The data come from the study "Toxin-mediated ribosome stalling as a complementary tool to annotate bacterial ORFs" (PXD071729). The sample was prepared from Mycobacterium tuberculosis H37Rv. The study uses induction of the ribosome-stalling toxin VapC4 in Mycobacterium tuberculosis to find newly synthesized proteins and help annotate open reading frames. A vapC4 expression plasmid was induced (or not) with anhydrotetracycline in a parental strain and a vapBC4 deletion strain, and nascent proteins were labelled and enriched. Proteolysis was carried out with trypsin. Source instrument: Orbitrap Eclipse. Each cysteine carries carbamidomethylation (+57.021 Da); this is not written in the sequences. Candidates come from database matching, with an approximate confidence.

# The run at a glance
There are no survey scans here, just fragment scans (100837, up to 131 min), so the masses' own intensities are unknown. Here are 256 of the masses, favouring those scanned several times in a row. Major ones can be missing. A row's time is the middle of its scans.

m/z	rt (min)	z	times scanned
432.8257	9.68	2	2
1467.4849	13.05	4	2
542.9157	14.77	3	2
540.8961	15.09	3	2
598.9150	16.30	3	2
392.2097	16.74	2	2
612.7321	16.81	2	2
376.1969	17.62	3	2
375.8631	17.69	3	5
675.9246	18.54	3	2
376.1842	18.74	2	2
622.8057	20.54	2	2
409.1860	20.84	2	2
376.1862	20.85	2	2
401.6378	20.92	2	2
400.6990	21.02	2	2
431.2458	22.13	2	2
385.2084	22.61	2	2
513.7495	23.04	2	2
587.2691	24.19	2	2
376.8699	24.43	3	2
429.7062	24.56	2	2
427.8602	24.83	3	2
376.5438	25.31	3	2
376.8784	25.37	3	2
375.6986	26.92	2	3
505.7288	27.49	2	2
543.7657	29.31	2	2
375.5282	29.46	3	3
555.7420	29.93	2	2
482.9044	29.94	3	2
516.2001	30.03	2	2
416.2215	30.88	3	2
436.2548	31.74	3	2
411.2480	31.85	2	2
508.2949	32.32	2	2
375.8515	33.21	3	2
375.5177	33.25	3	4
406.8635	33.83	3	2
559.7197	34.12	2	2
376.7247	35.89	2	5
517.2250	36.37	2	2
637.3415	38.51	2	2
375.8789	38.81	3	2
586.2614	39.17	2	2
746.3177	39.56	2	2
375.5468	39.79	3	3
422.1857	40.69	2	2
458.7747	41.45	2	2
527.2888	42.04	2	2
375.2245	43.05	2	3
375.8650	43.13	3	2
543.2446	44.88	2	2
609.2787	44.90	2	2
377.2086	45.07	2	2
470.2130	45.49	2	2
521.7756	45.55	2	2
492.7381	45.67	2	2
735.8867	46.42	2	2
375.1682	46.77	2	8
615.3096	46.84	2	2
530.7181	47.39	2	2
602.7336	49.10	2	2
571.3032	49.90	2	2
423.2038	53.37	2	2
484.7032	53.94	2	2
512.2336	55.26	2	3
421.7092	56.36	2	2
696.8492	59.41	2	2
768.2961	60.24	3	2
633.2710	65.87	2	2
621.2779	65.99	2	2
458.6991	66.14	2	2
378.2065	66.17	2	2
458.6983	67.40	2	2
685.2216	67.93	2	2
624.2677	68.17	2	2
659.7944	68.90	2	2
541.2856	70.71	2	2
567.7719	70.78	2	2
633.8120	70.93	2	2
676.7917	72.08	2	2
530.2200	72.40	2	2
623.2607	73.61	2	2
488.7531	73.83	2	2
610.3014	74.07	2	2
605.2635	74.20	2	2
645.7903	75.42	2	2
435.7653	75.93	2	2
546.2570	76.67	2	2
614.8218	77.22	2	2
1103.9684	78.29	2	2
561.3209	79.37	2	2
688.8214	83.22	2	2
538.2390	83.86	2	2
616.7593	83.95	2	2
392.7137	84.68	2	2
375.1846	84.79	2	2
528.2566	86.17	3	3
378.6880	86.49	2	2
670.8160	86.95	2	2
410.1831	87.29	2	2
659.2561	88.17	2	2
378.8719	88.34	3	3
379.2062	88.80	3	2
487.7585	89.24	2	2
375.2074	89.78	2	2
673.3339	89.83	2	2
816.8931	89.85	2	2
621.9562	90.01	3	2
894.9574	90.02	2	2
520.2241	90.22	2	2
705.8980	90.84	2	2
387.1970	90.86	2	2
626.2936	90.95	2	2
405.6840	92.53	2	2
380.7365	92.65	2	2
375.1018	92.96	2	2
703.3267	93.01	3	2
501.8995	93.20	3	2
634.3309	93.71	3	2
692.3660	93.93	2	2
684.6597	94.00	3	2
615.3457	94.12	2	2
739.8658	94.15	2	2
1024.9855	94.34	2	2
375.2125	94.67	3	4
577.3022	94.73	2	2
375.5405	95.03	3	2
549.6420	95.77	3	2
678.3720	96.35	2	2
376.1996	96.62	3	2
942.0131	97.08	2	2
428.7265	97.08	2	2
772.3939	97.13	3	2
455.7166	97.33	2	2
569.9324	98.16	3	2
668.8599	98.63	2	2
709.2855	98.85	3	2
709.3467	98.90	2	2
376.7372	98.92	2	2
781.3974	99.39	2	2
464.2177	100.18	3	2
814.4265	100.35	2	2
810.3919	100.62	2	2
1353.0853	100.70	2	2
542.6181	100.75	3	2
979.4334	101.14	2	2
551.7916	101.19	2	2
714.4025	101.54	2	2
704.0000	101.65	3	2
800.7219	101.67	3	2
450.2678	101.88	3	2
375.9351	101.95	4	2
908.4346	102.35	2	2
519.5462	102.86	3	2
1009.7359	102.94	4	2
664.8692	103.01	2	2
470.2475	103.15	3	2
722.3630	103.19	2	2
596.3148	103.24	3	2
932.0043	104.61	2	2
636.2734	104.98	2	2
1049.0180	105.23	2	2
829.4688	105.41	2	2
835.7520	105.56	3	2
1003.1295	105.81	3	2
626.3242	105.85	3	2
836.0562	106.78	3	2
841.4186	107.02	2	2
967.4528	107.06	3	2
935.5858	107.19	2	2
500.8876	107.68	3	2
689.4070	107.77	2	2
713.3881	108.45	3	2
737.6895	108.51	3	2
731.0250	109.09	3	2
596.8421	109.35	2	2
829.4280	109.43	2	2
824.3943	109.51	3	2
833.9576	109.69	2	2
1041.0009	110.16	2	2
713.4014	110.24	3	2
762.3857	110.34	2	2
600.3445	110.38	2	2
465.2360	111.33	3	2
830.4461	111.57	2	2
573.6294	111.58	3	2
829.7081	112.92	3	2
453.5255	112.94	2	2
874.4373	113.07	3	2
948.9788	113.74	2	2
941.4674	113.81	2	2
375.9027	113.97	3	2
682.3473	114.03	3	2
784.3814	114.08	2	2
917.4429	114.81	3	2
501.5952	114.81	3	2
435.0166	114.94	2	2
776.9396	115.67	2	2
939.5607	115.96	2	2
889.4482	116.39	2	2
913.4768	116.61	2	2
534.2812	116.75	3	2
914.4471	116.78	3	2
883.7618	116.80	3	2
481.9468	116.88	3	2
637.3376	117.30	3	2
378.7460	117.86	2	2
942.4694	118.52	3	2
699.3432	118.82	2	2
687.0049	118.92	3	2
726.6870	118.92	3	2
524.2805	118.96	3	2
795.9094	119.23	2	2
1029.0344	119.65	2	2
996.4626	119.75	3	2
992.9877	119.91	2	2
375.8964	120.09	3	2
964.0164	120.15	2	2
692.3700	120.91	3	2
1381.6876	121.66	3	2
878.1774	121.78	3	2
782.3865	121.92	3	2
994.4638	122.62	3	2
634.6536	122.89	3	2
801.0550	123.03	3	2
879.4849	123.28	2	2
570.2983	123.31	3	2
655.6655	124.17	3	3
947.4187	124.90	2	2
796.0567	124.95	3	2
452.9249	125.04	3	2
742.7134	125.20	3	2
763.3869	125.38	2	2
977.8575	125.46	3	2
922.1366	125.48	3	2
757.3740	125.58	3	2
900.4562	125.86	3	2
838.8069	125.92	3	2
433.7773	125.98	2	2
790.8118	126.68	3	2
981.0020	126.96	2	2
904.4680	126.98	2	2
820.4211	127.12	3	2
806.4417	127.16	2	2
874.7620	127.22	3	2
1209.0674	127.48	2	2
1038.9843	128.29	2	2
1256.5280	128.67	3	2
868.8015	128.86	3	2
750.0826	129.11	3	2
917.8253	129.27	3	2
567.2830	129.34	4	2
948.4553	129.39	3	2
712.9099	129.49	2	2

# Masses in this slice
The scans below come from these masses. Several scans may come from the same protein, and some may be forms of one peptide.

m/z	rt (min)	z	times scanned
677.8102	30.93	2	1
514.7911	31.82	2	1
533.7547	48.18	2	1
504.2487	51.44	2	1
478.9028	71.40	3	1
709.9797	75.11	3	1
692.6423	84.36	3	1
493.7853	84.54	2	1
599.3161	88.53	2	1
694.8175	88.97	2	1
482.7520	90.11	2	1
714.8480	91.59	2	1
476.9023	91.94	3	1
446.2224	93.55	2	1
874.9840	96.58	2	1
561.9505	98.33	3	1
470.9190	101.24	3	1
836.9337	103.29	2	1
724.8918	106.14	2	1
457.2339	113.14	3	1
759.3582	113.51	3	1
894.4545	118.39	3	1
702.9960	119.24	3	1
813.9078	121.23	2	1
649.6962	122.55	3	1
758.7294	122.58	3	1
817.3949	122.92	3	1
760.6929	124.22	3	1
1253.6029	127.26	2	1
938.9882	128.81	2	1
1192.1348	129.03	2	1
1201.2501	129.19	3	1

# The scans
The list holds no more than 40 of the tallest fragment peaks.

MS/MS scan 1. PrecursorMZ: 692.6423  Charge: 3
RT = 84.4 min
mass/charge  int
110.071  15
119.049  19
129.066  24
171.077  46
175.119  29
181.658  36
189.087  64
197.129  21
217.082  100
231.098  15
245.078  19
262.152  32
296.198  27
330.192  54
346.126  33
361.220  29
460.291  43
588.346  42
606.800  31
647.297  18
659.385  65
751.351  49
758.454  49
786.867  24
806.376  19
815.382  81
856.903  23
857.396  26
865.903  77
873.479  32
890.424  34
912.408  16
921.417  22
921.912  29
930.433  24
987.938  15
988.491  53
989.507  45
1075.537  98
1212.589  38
Proposed peptides:
1. TDETGASSDHSDDVAQVVSR [99%]
From: Conserved protein (dapE2, L7N684)
Fragment ions:
175.119  y(1)
262.152  y(2)
361.220  y(3)
460.291  y(4)
588.346  y(5)
659.385  y(6)
330.192  y(6)++
758.454  y(7)
873.479  y(8)
1075.537  y(10)
1212.589  y(11)
606.800  y(11)++
751.351  y(14)++
786.867  y(15)++
815.382  y(16)++
865.903  y(17)++
930.433  y(18)++
987.938  y(19)++
217.082  b(2)
346.126  b(3)
806.376  y(16)-H2O++
856.903  y(17)-H2O++
857.396  y(17)-NH3++
921.417  y(18)-H2O++
921.912  y(18)-NH3++
189.087  a(2)
129.066  internal GA
231.098  internal ET
245.078  internal DE
110.071  imm(H)

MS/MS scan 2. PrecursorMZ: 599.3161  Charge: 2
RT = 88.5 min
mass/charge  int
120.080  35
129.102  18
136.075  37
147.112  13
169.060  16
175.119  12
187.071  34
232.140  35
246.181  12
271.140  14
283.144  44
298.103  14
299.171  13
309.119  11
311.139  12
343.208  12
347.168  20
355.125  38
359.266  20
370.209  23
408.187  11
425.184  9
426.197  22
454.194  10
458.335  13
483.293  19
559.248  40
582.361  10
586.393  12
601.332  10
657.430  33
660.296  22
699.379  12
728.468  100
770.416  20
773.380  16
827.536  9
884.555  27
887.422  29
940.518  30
Proposed peptides:
1. NAAVLAVDPDGR [40%]
From: Conserved protein (dapE2, L7N684), if the peptide is right
Fragment ions:
175.119  y(1)
232.140  y(2)
347.168  y(3)
559.248  y(5)
169.060  b(2)-NH3
Likely co-fragmented peptide: FYNLTPDDGR/2 at m/z 599.28, with b(2) 311.139, b(3) 425.184, y(6) 660.296, y(7) 773.380, y(8) 887.422

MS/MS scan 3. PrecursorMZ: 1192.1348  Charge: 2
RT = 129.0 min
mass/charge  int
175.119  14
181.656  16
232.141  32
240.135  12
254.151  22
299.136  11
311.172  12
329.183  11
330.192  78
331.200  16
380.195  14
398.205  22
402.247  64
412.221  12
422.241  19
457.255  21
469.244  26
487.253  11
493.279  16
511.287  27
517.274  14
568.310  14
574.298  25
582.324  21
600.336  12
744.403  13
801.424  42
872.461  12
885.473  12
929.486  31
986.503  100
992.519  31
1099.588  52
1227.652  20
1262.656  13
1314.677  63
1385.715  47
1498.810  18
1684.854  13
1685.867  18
Proposed peptides:
1. LSAASVAVADLASQLGGAGGLGDAVGR [99%]
From: Heat-inducible transcription repressor HrcA (hrcA, P9WMK3)
Fragment ions:
175.119  y(1)
232.141  y(2)
402.247  y(4)
517.274  y(5)
574.298  y(6)
744.403  y(8)
801.424  y(9)
872.461  y(10)
929.486  y(11)
986.503  y(12)
1099.588  y(13)
1227.652  y(14)
1314.677  y(15)
1385.715  y(16)
1498.810  y(17)
1684.854  y(19)
600.336  b(7)
885.473  b(10)
254.151  b(3)-H2O
412.221  b(5)-H2O
511.287  b(6)-H2O
582.324  b(7)-H2O
311.172  internal SQL-H2O
329.183  internal SQL
1685.867  y(19) iso1

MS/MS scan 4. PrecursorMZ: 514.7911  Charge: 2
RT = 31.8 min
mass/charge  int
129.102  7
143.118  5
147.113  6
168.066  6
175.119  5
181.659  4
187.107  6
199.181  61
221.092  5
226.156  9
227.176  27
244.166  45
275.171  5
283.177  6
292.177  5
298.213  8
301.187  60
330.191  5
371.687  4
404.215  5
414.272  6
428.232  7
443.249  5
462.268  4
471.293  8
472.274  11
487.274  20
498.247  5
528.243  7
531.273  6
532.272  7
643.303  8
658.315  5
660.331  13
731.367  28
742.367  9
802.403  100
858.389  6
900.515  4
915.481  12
Proposed peptides:
1. LLAAQQEAGK [99%]
From: Heat-inducible transcription repressor HrcA (hrcA, P9WMK3)
Fragment ions:
147.113  y(1)
275.171  y(3)
404.215  y(4)
532.272  y(5)
660.331  y(6)
731.367  y(7)
802.403  y(8)
915.481  y(9)
227.176  b(2)
298.213  b(3)
129.102  y(1)-H2O
187.107  y(2)-NH3
643.303  y(6)-NH3
199.181  a(2)

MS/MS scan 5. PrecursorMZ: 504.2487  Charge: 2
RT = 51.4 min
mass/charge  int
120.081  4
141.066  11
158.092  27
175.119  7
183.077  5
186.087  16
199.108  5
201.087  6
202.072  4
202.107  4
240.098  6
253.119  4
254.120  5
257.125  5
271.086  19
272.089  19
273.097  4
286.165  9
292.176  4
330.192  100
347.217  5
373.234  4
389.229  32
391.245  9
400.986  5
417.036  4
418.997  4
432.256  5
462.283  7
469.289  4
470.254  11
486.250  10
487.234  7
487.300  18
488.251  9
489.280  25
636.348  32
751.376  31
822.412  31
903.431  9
Proposed peptides:
1. NAADFGGSLR [99%]
From: Heat-inducible transcription repressor HrcA (hrcA, P9WMK3)
Fragment ions:
175.119  y(1)
432.256  y(4)
489.280  y(5)
636.348  y(6)
751.376  y(7)
822.412  y(8)
186.087  b(2)
257.125  b(3)
240.098  b(3)-NH3
158.092  a(2)
120.081  imm(F)

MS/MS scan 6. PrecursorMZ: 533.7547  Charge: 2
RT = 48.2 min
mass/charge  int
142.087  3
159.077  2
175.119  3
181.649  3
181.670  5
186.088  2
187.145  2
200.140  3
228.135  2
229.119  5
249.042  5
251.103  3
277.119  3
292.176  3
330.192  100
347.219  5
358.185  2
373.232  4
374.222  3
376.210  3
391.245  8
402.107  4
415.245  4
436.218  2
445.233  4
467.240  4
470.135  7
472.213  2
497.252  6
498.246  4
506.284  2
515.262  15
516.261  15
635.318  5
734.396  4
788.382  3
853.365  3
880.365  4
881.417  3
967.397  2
Proposed peptides:
1. GQM[Oxidation]VTMLDR [90%]
From: Uncharacterized protein Rv2715 (Rv2715, P9WNH3)
Fragment ions:
175.119  y(1)
635.318  y(5)
734.396  y(6)
881.417  y(7)
186.088  b(2)
516.261  y(4)-H2O

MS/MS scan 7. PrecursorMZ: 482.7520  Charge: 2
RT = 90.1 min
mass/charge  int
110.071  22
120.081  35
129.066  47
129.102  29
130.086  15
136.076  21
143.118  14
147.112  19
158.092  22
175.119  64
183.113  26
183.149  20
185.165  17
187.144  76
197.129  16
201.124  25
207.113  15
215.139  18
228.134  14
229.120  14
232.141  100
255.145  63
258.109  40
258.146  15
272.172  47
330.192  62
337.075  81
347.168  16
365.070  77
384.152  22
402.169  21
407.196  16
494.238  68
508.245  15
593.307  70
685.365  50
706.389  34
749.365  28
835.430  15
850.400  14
Proposed peptides: none found

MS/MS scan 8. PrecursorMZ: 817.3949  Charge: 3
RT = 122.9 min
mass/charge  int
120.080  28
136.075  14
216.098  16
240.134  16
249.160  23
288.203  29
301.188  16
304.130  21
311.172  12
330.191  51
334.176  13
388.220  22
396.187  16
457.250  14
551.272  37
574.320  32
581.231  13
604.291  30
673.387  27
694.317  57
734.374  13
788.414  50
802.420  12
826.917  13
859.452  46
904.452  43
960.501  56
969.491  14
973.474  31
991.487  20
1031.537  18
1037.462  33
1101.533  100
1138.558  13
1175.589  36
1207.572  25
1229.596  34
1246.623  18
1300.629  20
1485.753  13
Proposed peptides:
1. YLGVM[Oxidation]ADAAEIAGAPSDYVHDLR [90%]
From: Conserved protein (Rv3304, O53356)
Fragment ions:
288.203  y(2)
802.420  y(6)
1101.533  y(9)
551.272  y(9)++
1229.596  y(11)
1300.629  y(12)
334.176  b(3)
1037.462  b(10)
249.160  a(2)
136.075  imm(Y)
Likely co-fragmented peptide: AAEHGDLPLSFSVTNIQPAAAGSATADVSVSGPK/4 at m/z 817.17, with y(3) 301.188, y(4) 388.220, y(6) 574.320, b(6) 581.231, y(7) 673.387, b(7) 694.317, y(8) 788.414, y(9) 859.452, b(9) 904.452, y(10) 960.501, b(10) 991.487, y(11) 1031.537, b(11) 1138.558, y(13) 1175.589, y(14) 1246.623, y(17) 1485.753

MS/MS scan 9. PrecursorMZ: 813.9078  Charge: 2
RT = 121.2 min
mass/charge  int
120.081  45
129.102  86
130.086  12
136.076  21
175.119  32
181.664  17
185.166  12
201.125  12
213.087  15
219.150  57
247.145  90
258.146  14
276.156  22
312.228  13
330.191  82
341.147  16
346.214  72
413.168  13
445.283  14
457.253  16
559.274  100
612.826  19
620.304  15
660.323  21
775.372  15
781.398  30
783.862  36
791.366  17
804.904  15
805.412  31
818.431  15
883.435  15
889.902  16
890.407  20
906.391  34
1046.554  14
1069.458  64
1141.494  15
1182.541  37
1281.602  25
Proposed peptides:
1. VFVVLYDMTPADEK [99%]
From: Conserved protein (Rv3304, O53356)
Fragment ions:
276.156  y(2)
559.274  y(5)
660.323  y(6)
791.366  y(7)
906.391  y(8)
1069.458  y(9)
1182.541  y(10)
1281.602  y(11)
247.145  b(2)
346.214  b(3)
445.283  b(4)
129.102  y(1)-H2O
130.086  y(1)-NH3
258.146  y(2)-H2O
219.150  a(2)
804.904  p-H2O++
312.228  internal VVL
413.168  internal PADE
120.081  imm(F)
136.076  imm(Y)

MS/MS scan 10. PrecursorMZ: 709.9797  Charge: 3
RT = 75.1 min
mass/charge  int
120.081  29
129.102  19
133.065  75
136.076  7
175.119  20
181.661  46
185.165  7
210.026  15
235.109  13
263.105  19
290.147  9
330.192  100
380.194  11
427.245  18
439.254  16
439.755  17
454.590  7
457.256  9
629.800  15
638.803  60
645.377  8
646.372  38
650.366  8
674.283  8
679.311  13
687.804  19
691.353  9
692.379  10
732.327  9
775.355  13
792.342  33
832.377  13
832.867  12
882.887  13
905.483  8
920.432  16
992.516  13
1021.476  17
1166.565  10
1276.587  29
Proposed peptides:
1. FDTTNSGEPGTTKGEAECAR [90%]
From: Conserved protein (dapE2, L7N684)
Fragment ions:
175.119  y(1)
792.342  y(7)
920.432  y(8)
1021.476  y(9)
1276.587  y(12)
638.803  y(12)++
775.355  y(15)++
832.377  y(16)++
882.887  y(17)++
263.105  b(2)
629.800  y(12)-H2O++
235.109  a(2)
120.081  imm(F)

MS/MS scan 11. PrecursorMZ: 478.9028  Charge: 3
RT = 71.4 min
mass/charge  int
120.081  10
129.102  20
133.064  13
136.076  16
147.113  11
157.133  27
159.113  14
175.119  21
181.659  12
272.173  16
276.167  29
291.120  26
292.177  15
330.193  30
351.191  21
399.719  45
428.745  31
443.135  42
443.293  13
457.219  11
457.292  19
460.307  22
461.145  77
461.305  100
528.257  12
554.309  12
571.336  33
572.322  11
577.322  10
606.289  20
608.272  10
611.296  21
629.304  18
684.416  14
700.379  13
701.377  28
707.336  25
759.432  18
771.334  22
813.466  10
Proposed peptides:
1. RGGGEATVTGSADTR [99%]
From: Uncharacterized protein Rv2715 (Rv2715, P9WNH3)
Fragment ions:
175.119  y(1)
276.167  y(2)
606.289  y(6)
707.336  y(7)
611.296  y(13)++
457.219  b(5)
528.257  b(6)
629.304  b(7)
Likely co-fragmented peptide: CGSCSAEINGKPR/3 at m/z 479.22, with y(2) 272.173, y(4) 457.292, y(5) 571.336, y(6) 684.416, y(7) 813.466

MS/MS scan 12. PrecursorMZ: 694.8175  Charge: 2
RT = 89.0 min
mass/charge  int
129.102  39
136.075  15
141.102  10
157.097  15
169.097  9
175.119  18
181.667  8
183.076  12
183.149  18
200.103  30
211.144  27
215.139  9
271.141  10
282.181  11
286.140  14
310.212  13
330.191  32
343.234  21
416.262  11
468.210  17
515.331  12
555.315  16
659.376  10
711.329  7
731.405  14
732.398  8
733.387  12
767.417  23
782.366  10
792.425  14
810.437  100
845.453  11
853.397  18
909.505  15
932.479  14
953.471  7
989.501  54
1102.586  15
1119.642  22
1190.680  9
Proposed peptides:
1. ADYSVAAYANGMR [90%]
From: Uncharacterized protein Rv2715 (Rv2715, P9WNH3)
Fragment ions:
175.119  y(1)
711.329  y(6)
782.366  y(7)
853.397  y(8)
136.075  imm(Y)
Likely co-fragmented peptide: GVELGSNSEVGALR/2 at m/z 694.36, with b(2) 157.097, b(3) 286.140, y(4) 416.262, y(5) 515.331, y(7) 731.405, y(8) 845.453, y(9) 932.479, y(10) 989.501, y(11) 1102.586

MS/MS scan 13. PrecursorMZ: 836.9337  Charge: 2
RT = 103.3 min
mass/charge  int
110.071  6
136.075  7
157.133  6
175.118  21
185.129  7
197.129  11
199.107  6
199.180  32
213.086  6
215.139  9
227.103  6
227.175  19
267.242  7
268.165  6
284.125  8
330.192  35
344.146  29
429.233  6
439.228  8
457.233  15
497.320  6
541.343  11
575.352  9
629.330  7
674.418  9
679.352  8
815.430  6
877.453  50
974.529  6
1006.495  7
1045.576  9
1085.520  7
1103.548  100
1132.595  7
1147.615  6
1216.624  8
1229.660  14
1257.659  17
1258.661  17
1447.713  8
Proposed peptides:
1. ILDDLPEPTASAAFGR [90%]
From: Uncharacterized protein Rv2715 (Rv2715, P9WNH3)
Fragment ions:
175.118  y(1)
679.352  y(7)
877.453  y(9)
439.228  y(9)++
1006.495  y(10)
1103.548  y(11)
1216.624  y(12)
227.175  b(2)
457.233  b(4)
199.180  a(2)
429.233  a(4)
199.107  internal PT
227.103  internal PE
344.146  internal LDD

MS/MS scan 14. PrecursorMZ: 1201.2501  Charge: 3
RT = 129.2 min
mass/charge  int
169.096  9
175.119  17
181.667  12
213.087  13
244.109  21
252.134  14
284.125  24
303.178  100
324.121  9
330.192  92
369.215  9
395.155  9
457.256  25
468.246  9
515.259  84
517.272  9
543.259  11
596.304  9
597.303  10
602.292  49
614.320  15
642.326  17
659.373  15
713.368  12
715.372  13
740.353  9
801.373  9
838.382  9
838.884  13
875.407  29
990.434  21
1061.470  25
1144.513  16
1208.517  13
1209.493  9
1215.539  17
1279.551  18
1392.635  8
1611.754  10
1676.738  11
Proposed peptides:
1. GWIDAVASGLGSSPATIIVEPDALAM[Oxidation]ADCLSPDQR as its M+2 isotope [90%]
From: Glucanase (celA1, Q79G13)
Fragment ions:
175.119  y(1)
303.178  y(2)
515.259  y(4)
602.292  y(5)
715.372  y(6)
875.407  y(7)
990.434  y(8)
1061.470  y(9)
1208.517  y(10)
1279.551  y(11)
1392.635  y(12)
838.382  y(15)++
244.109  b(2)
543.259  b(5)
642.326  b(6)
713.368  b(7)
1144.513  y(10)-CH4SO
1215.539  y(11)-CH4SO
1611.754  y(15)-CH4SO
169.096  internal PA
213.087  internal PD
284.125  internal PDA
468.246  internal PDALA
838.884  y(15)++ iso1

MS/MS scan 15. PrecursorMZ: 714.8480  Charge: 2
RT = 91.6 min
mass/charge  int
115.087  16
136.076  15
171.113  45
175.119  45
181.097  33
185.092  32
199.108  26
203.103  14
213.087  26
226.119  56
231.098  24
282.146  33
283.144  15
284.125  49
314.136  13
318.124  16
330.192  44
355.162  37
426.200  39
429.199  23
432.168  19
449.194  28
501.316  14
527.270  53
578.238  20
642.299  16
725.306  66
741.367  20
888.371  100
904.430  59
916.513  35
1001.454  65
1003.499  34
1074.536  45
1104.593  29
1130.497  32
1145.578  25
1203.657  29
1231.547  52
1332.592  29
Proposed peptides:
1. DPAAAVYVDAGHSR [99%]
From: Glucanase (celA1, Q79G13)
Fragment ions:
175.119  y(1)
527.270  y(5)
642.299  y(6)
741.367  y(7)
904.430  y(8)
1003.499  y(9)
1074.536  y(10)
1145.578  y(11)
213.087  b(2)
284.125  b(3)
355.162  b(4)
426.200  b(5)
185.092  a(2)
136.076  imm(Y)

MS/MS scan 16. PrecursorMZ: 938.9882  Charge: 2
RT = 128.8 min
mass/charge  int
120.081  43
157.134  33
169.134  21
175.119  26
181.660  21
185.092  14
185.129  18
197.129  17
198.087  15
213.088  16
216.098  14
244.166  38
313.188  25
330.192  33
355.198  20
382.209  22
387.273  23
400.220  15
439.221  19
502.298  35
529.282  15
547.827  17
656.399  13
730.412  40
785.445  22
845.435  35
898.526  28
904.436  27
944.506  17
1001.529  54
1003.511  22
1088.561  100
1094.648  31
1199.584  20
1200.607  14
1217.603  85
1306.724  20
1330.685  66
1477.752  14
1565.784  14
Proposed peptides:
1. AIQSFLESGVDLDDVLR [99%]
From: Heat-inducible transcription repressor HrcA (hrcA, P9WMK3)
Fragment ions:
175.119  y(1)
387.273  y(3)
502.298  y(4)
730.412  y(6)
845.435  y(7)
944.506  y(8)
1001.529  y(9)
1088.561  y(10)
1217.603  y(11)
1330.685  y(12)
1477.752  y(13)
185.129  b(2)
313.188  b(3)
400.220  b(4)
1199.584  y(11)-H2O
382.209  b(4)-H2O
529.282  b(5)-H2O
157.134  a(2)
198.087  internal QS-H2O
216.098  internal QS
120.081  imm(F)

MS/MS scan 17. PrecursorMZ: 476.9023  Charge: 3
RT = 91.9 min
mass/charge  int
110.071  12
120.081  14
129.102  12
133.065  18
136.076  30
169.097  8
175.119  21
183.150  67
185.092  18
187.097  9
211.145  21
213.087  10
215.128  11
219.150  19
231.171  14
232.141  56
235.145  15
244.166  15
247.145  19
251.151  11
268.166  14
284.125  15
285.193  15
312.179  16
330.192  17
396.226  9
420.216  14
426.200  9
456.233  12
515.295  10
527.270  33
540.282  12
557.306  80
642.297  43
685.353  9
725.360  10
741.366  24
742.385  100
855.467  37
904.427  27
The same neutral mass as scan 15, in a different charge state and at about the same time. The peaks in common include that scan's b(2), b(3), b(5), y(1), y(5), y(6), y(7) and y(8).
Proposed peptides:
1. DPAAAVYVDAGHSR [99%]
From: Glucanase (celA1, Q79G13)
Fragment ions:
175.119  y(1)
456.233  y(4)
527.270  y(5)
642.297  y(6)
741.366  y(7)
904.427  y(8)
213.087  b(2)
284.125  b(3)
426.200  b(5)
185.092  a(2)
110.071  imm(H)
136.076  imm(Y)

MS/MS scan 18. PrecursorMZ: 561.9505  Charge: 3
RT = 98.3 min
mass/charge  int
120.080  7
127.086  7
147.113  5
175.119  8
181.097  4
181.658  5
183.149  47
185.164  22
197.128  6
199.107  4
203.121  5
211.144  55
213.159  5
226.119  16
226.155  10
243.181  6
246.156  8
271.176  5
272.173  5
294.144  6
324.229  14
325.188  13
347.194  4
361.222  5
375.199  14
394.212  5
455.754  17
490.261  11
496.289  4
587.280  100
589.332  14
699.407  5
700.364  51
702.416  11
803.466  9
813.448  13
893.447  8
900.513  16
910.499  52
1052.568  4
Proposed peptides: not identified
Part of the spectrum fits: IVPIIPDEAR/2 at m/z 561.83, with y(1) 175.119, b(2) 213.159, y(2) 246.156, y(3) 375.199, y(5) 587.280, y(6) 700.364, y(7) 813.448, y(8) 910.499

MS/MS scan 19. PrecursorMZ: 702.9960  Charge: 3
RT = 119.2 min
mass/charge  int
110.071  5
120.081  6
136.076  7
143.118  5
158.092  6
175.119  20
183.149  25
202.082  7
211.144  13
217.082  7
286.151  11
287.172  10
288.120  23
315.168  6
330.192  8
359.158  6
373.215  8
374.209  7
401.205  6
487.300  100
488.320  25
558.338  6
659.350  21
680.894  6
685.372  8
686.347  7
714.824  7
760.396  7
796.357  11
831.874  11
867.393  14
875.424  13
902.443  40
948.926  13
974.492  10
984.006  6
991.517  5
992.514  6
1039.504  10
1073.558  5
Proposed peptides:
1. PLYAAYGSNMHPEQMLER [90%]
From: Conserved protein (Rv3304, O53356)
Fragment ions:
175.119  y(1)
902.443  y(7)
1039.504  y(8)
714.824  y(12)++
796.357  y(13)++
831.874  y(14)++
867.393  y(15)++
948.926  y(16)++
211.144  b(2)
374.209  b(3)
158.092  y(1)-NH3
286.151  y(2)-H2O
183.149  a(2)
110.071  imm(H)
136.076  imm(Y)
Likely co-fragmented peptide: SGGIVTQEAPIHVSNVM[Oxidation]VVDSDGKPTR/4 at m/z 703.11, with b(3) 202.082, b(4) 315.168, y(5) 558.338, y(7) 760.396, y(8) 875.424, y(9) 974.492, y(10) 1073.558

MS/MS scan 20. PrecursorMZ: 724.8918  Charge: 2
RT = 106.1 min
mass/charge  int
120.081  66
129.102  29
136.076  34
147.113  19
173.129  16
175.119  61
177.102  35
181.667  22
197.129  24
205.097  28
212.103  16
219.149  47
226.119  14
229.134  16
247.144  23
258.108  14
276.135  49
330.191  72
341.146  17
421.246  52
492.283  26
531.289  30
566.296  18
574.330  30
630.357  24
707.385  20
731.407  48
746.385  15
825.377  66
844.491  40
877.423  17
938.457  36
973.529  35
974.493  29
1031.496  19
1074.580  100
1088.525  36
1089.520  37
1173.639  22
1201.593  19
Proposed peptides:
1. GFAVTELTVGEAVR [99%]
From: Homoserine kinase (thrB, P9WKE7)
Fragment ions:
175.119  y(1)
531.289  y(5)
630.357  y(6)
731.407  y(7)
844.491  y(8)
973.529  y(9)
1074.580  y(10)
1173.639  y(11)
205.097  b(2)
276.135  b(3)
177.102  a(2)
258.108  internal GEA
120.081  imm(F)

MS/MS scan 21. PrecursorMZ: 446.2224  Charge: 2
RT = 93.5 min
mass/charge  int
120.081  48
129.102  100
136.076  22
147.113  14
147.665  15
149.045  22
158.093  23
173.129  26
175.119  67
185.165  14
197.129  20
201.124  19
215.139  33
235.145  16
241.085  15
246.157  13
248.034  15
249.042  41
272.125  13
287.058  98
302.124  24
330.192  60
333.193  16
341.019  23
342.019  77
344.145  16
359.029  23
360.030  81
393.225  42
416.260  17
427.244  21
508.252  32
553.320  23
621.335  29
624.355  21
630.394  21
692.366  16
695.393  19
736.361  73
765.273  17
Proposed peptides:
1. AGFPADWK [90%]
From: Beta-lactamase (blaC, P9WKD3)
Fragment ions:
147.113  y(1)
333.193  y(2)
129.102  y(1)-H2O
120.081  imm(F)
Likely co-fragmented peptide: GVDLDFAR/2 at m/z 446.73, with y(1) 175.119, y(2) 246.157, b(3) 272.125, y(3) 393.225, y(4) 508.252, y(5) 621.335, y(6) 736.361

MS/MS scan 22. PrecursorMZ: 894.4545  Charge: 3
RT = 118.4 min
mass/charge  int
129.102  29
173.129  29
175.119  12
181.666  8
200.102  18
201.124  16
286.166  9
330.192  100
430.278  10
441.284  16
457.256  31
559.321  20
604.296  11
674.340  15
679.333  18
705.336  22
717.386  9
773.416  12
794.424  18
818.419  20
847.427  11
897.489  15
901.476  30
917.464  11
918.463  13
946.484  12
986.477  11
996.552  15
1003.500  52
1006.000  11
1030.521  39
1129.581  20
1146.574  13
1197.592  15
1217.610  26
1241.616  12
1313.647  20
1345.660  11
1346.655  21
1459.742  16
Proposed peptides:
1. SISPVAQQHVQTGMTIGQLCDAAIR [90%]
From: Beta-lactamase (blaC, P9WKD3)
Fragment ions:
175.119  y(1)
430.278  y(4)
705.336  y(6)
818.419  y(7)
946.484  y(8)
1003.500  y(9)
201.124  b(2)
1197.592  b(23)++
986.477  y(9)-NH3
173.129  a(2)

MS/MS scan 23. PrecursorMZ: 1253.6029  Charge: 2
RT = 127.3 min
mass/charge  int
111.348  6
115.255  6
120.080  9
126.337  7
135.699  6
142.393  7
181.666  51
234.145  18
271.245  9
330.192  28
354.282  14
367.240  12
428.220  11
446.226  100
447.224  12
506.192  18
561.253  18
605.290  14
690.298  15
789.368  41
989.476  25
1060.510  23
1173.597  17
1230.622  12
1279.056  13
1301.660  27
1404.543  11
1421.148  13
Proposed peptides:
1. LTFGGEDIGWEGALATVVEDPDSK [90%]
From: Conserved protein (Rv3304, O53356)
Fragment ions:
234.145  y(2)
446.226  y(4)
561.253  y(5)
690.298  y(6)
789.368  y(7)
989.476  y(9)
1060.510  y(10)
1173.597  y(11)
1301.660  y(13)
605.290  b(6)
428.220  y(4)-H2O
120.080  imm(F)

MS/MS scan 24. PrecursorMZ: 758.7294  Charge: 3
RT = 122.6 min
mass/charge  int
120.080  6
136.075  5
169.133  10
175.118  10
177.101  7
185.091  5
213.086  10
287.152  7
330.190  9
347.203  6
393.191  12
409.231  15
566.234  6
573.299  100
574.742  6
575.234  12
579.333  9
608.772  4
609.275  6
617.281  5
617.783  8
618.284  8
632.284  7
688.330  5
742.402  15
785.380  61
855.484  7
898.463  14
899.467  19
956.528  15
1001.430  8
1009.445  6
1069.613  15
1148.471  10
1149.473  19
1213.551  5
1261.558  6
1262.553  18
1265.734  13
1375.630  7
Proposed peptides:
1. YTGAAQAAGAM[Oxidation]PVLTLYGIPHR [90%]
From: Glucanase (celA1, Q79G13)
Fragment ions:
175.118  y(1)
409.231  y(3)
579.333  y(5)
742.402  y(6)
855.484  y(7)
956.528  y(8)
1069.613  y(9)
1265.734  y(11)
1009.445  b(11)
136.075  imm(Y)
Likely co-fragmented peptide: GFQSIHESDM[Oxidation]LLLPDPETAR/3 at m/z 758.04, with y(3) 347.203, y(5) 573.299, y(7) 785.380, y(8) 898.463, b(9) 1001.430, b(10) 1148.471

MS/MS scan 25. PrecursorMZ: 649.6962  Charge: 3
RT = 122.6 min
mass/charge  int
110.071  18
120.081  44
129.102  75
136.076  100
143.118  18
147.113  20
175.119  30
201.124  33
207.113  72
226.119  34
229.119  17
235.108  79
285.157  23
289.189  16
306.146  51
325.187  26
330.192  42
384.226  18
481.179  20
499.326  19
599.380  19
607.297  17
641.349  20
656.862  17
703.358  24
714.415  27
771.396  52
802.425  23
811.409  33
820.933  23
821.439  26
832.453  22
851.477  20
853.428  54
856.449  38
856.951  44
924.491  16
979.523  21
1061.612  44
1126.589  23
Proposed peptides:
1. AGGVVIPQVFFTNSGQVVK [90%]
From: DNA-binding protein Rv2175c (Rv2175c, O53509)
Fragment ions:
147.113  y(1)
832.453  y(8)
979.523  y(9)
1126.589  y(10)
285.157  b(4)
384.226  b(5)
129.102  y(1)-H2O
120.081  imm(F)
Likely co-fragmented peptide: YAAVGGDHNPIHTNPIAAK/3 at m/z 649.33, with b(2) 235.108, y(3) 289.189, b(3) 306.146, y(5) 499.326, y(7) 714.415, y(8) 851.477, y(10) 1061.612

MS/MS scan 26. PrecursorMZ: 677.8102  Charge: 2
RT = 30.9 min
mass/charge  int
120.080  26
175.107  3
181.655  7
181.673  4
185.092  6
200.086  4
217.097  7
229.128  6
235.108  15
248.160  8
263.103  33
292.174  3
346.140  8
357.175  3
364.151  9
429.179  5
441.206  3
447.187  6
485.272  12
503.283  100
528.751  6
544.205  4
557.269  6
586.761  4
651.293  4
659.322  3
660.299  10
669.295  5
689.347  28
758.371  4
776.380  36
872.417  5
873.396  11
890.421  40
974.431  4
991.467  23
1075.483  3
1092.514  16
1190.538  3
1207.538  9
Compared with scan 10, this peptide measures about 773.31 Da lighter. The peaks in common include that scan's b(2). Moved by the same mass: that scan's y(9) to 248.160 (y(2) here), y(12) to 503.283 (y(5) here).
Proposed peptides:
1. FDTTNSGEPGTTK [99%]
From: Conserved protein (dapE2, L7N684)
Fragment ions:
248.160  y(2)
503.283  y(5)
689.347  y(7)
776.380  y(8)
890.421  y(9)
991.467  y(10)
1092.514  y(11)
1207.538  y(12)
263.103  b(2)
364.151  b(3)
485.272  y(5)-H2O
758.371  y(8)-H2O
872.417  y(9)-H2O
873.396  y(9)-NH3
974.431  y(10)-NH3
1075.483  y(11)-NH3
346.140  b(3)-H2O
447.187  b(4)-H2O
235.108  a(2)
669.295  p-NH3++
357.175  internal PGTT
120.080  imm(F)

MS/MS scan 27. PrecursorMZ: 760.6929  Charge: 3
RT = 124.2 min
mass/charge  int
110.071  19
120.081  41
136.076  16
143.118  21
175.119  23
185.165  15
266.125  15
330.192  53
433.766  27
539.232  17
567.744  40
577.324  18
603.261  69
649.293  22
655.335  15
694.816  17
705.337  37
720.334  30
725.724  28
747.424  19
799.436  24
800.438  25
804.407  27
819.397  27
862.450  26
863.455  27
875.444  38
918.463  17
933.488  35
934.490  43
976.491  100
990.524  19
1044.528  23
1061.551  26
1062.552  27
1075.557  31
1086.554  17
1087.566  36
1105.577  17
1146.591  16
Proposed peptides:
1. AGHGSMVHDQNAVTAVCEAVAR [90%]
From: Conserved protein (dapE2, L7N684)
Fragment ions:
175.119  y(1)
705.337  y(6)
804.407  y(7)
875.444  y(8)
976.491  y(9)
1075.557  y(10)
1146.591  y(11)
266.125  b(3)
567.744  b(11)++
603.261  b(12)++
694.816  b(14)-NH3++
110.071  imm(H)
Likely co-fragmented peptide: LPPQYTVFGTIQADGLTTLDK/3 at m/z 760.07, with y(5) 577.324, y(7) 747.424, b(7) 799.436, y(8) 862.450, y(9) 933.488, y(10) 1061.551

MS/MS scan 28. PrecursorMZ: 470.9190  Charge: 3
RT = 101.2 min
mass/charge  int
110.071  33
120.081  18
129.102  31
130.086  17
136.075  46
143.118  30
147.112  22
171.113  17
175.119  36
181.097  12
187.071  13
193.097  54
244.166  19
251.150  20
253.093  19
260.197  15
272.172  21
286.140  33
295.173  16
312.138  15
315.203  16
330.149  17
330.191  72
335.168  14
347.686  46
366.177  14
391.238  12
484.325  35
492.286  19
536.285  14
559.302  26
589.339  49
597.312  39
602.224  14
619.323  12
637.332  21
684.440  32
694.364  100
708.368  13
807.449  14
Proposed peptides:
1. AVLHDTANPTMLK [99%]
From: Conserved protein (dapE2, L7N684)
Fragment ions:
147.112  y(1)
260.197  y(2)
391.238  y(3)
492.286  y(4)
589.339  y(5)
295.173  y(5)++
171.113  b(2)
536.285  b(5)
637.332  b(6)
708.368  b(7)
129.102  y(1)-H2O
130.086  y(1)-NH3
619.323  b(6)-H2O
143.118  a(2)
312.138  internal PTM-H2O
330.149  internal PTM
366.177  internal LHD
110.071  imm(H)

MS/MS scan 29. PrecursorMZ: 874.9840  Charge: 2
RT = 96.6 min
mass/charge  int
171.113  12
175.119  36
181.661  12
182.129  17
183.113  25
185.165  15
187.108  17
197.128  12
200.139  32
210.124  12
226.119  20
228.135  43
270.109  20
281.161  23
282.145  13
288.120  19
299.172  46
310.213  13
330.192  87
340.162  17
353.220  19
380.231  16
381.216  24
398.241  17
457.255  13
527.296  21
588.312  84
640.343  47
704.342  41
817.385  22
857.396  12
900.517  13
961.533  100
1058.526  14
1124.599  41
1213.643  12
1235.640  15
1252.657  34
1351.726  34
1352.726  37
Proposed peptides:
1. QVAVVQYPTLSTSTVR [90%]
From: Heat-inducible transcription repressor HrcA (hrcA, P9WMK3)
Fragment ions:
175.119  y(1)
961.533  y(9)
1124.599  y(10)
1252.657  y(11)
1351.726  y(12)
228.135  b(2)
299.172  b(3)
398.241  b(4)
1235.640  y(11)-NH3
210.124  b(2)-H2O
281.161  b(3)-H2O
282.145  b(3)-NH3
380.231  b(4)-H2O
381.216  b(4)-NH3
200.139  a(2)
171.113  internal VA
1352.726  y(12) iso1

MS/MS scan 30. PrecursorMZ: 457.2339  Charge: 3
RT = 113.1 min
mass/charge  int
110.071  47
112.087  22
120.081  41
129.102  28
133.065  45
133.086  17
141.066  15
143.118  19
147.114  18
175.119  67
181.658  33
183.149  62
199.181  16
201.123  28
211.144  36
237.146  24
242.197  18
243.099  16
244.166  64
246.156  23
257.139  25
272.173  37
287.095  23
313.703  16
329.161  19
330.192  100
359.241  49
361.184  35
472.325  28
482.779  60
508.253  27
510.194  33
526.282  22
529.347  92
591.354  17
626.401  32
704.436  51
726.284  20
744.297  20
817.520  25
Proposed peptides:
1. DGEHAFSPGLLAR [99%]
From: Uncharacterized protein Rv2850c (Rv2850c, P9WPR3)
Fragment ions:
175.119  y(1)
246.156  y(2)
359.241  y(3)
472.325  y(4)
529.347  y(5)
626.401  y(6)
313.703  y(6)++
510.194  b(5)
744.297  b(7)
526.282  y(10)-NH3++
726.284  b(7)-H2O
110.071  imm(H)
112.087  imm(R-NH3)
120.081  imm(F)

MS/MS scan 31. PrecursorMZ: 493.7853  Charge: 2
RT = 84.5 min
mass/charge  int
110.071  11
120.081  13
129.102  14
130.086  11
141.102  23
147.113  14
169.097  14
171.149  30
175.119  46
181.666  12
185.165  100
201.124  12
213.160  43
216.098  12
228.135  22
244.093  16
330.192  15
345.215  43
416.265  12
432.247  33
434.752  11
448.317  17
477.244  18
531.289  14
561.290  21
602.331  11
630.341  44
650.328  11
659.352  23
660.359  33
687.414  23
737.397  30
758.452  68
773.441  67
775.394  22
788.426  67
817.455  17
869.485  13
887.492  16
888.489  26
Proposed peptides:
1. VVGSLDLQR [99%]
From: Uncharacterized protein Rv2850c (Rv2850c, P9WPR3)
Fragment ions:
175.119  y(1)
416.265  y(3)
531.289  y(4)
788.426  y(7)
887.492  y(8)
869.485  y(8)-H2O
171.149  a(2)
Likely co-fragmented peptide: LVIVESPTK/2 at m/z 493.30, with y(1) 147.113, b(2) 213.160, y(3) 345.215, y(4) 432.247, y(5) 561.290, y(6) 660.359, y(7) 773.441

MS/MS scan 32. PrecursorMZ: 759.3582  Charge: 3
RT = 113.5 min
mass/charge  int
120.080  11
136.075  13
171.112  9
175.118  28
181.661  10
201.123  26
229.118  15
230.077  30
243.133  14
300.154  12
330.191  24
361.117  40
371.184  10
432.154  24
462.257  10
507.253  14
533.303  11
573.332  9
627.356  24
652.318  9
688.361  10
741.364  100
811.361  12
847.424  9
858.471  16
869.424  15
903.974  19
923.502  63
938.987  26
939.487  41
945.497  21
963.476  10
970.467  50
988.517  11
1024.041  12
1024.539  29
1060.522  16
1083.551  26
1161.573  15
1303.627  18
Proposed peptides:
1. NDMAVLEAEGYITQPHTSSGR [99%]
From: Heat-inducible transcription repressor HrcA (hrcA, P9WMK3)
Fragment ions:
175.118  y(1)
507.253  y(5)
741.364  y(7)
371.184  y(7)++
869.424  y(8)
970.467  y(9)
1083.551  y(10)
1303.627  y(12)
652.318  y(12)++
230.077  b(2)
361.117  b(3)
432.154  b(4)
171.112  internal AV
243.133  internal LE
136.075  imm(Y)

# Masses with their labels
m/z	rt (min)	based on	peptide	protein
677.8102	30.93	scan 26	FDTTNSGEPGTTK	dapE2
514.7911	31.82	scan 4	LLAAQQEAGK	hrcA
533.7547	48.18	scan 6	GQM[Oxidation]VTMLDR	Rv2715
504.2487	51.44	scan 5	NAADFGGSLR	hrcA
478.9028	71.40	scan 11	RGGGEATVTGSADTR	Rv2715
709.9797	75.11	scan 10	FDTTNSGEPGTTKGEAECAR	dapE2
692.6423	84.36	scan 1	TDETGASSDHSDDVAQVVSR	dapE2
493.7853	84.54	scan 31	VVGSLDLQR	Rv2850c
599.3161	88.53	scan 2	NAAVLAVDPDGR (only a guess)	dapE2, if the peptide is right
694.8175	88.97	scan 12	ADYSVAAYANGMR	Rv2715
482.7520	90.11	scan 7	no label	-
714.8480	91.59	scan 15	DPAAAVYVDAGHSR	celA1
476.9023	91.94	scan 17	DPAAAVYVDAGHSR	celA1
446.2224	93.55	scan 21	AGFPADWK	blaC
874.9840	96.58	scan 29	QVAVVQYPTLSTSTVR	hrcA
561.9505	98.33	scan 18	no label	-
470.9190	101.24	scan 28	AVLHDTANPTMLK	dapE2
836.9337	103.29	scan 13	ILDDLPEPTASAAFGR	Rv2715
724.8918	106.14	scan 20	GFAVTELTVGEAVR	thrB
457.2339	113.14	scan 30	DGEHAFSPGLLAR	Rv2850c
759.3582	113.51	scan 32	NDMAVLEAEGYITQPHTSSGR	hrcA
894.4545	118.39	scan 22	SISPVAQQHVQTGMTIGQLCDAAIR	blaC
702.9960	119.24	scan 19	PLYAAYGSNMHPEQMLER	Conserved protein (O53356)
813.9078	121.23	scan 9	VFVVLYDMTPADEK	Conserved protein (O53356)
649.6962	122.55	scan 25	AGGVVIPQVFFTNSGQVVK	Rv2175c
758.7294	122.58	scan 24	YTGAAQAAGAM[Oxidation]PVLTLYGIPHR	celA1
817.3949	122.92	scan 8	YLGVM[Oxidation]ADAAEIAGAPSDYVHDLR	Conserved protein (O53356)
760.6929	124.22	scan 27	AGHGSMVHDQNAVTAVCEAVAR	dapE2
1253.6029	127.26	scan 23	LTFGGEDIGWEGALATVVEDPDSK	Conserved protein (O53356)
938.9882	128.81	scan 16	AIQSFLESGVDLDDVLR	hrcA
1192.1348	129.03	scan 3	LSAASVAVADLASQLGGAGGLGDAVGR	hrcA
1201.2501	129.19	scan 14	GWIDAVASGLGSSPATIIVEPDALAM[Oxidation]ADCLSPDQR as its M+2 isotope	celA1

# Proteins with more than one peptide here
- Scans 1, 10, 26, 27 and 28: 5 peptides of Conserved protein (dapE2, L7N684). These scans cover residues 2-21, 25-44, 222-243 and 295-307 of its 448 residues. Scan 2 may belong here too.
- Scans 3, 4, 5, 16, 29 and 32: 6 peptides of Heat-inducible transcription repressor HrcA (hrcA, P9WMK3). These scans cover residues 46-66, 93-109, 121-136, 191-217, 245-254 and 269-278 of its 343 residues.
- Scans 6, 11, 12 and 13: 4 peptides of Uncharacterized protein Rv2715 (Rv2715, P9WNH3). These scans cover residues 82-94, 197-212, 222-230 and 312-326 of its 341 residues.
- Scans 8, 9, 19 and 23: 4 peptides of Conserved protein (Rv3304, O53356). These scans cover residues 2-19, 36-73 and 124-146 of its 159 residues.
- Scans 14, 15, 17 and 24: 3 peptides of Glucanase (celA1, Q79G13). These scans cover residues 146-167, 185-219 and 236-249 of its 380 residues.
- Scans 21 and 22: 2 peptides of Beta-lactamase (blaC, P9WKD3). These scans cover residues 116-140 and 239-246 of its 307 residues.
- Scans 30 and 31: 2 peptides of Uncharacterized protein Rv2850c (Rv2850c, P9WPR3). These scans cover residues 75-83 and 87-99 of its 629 residues.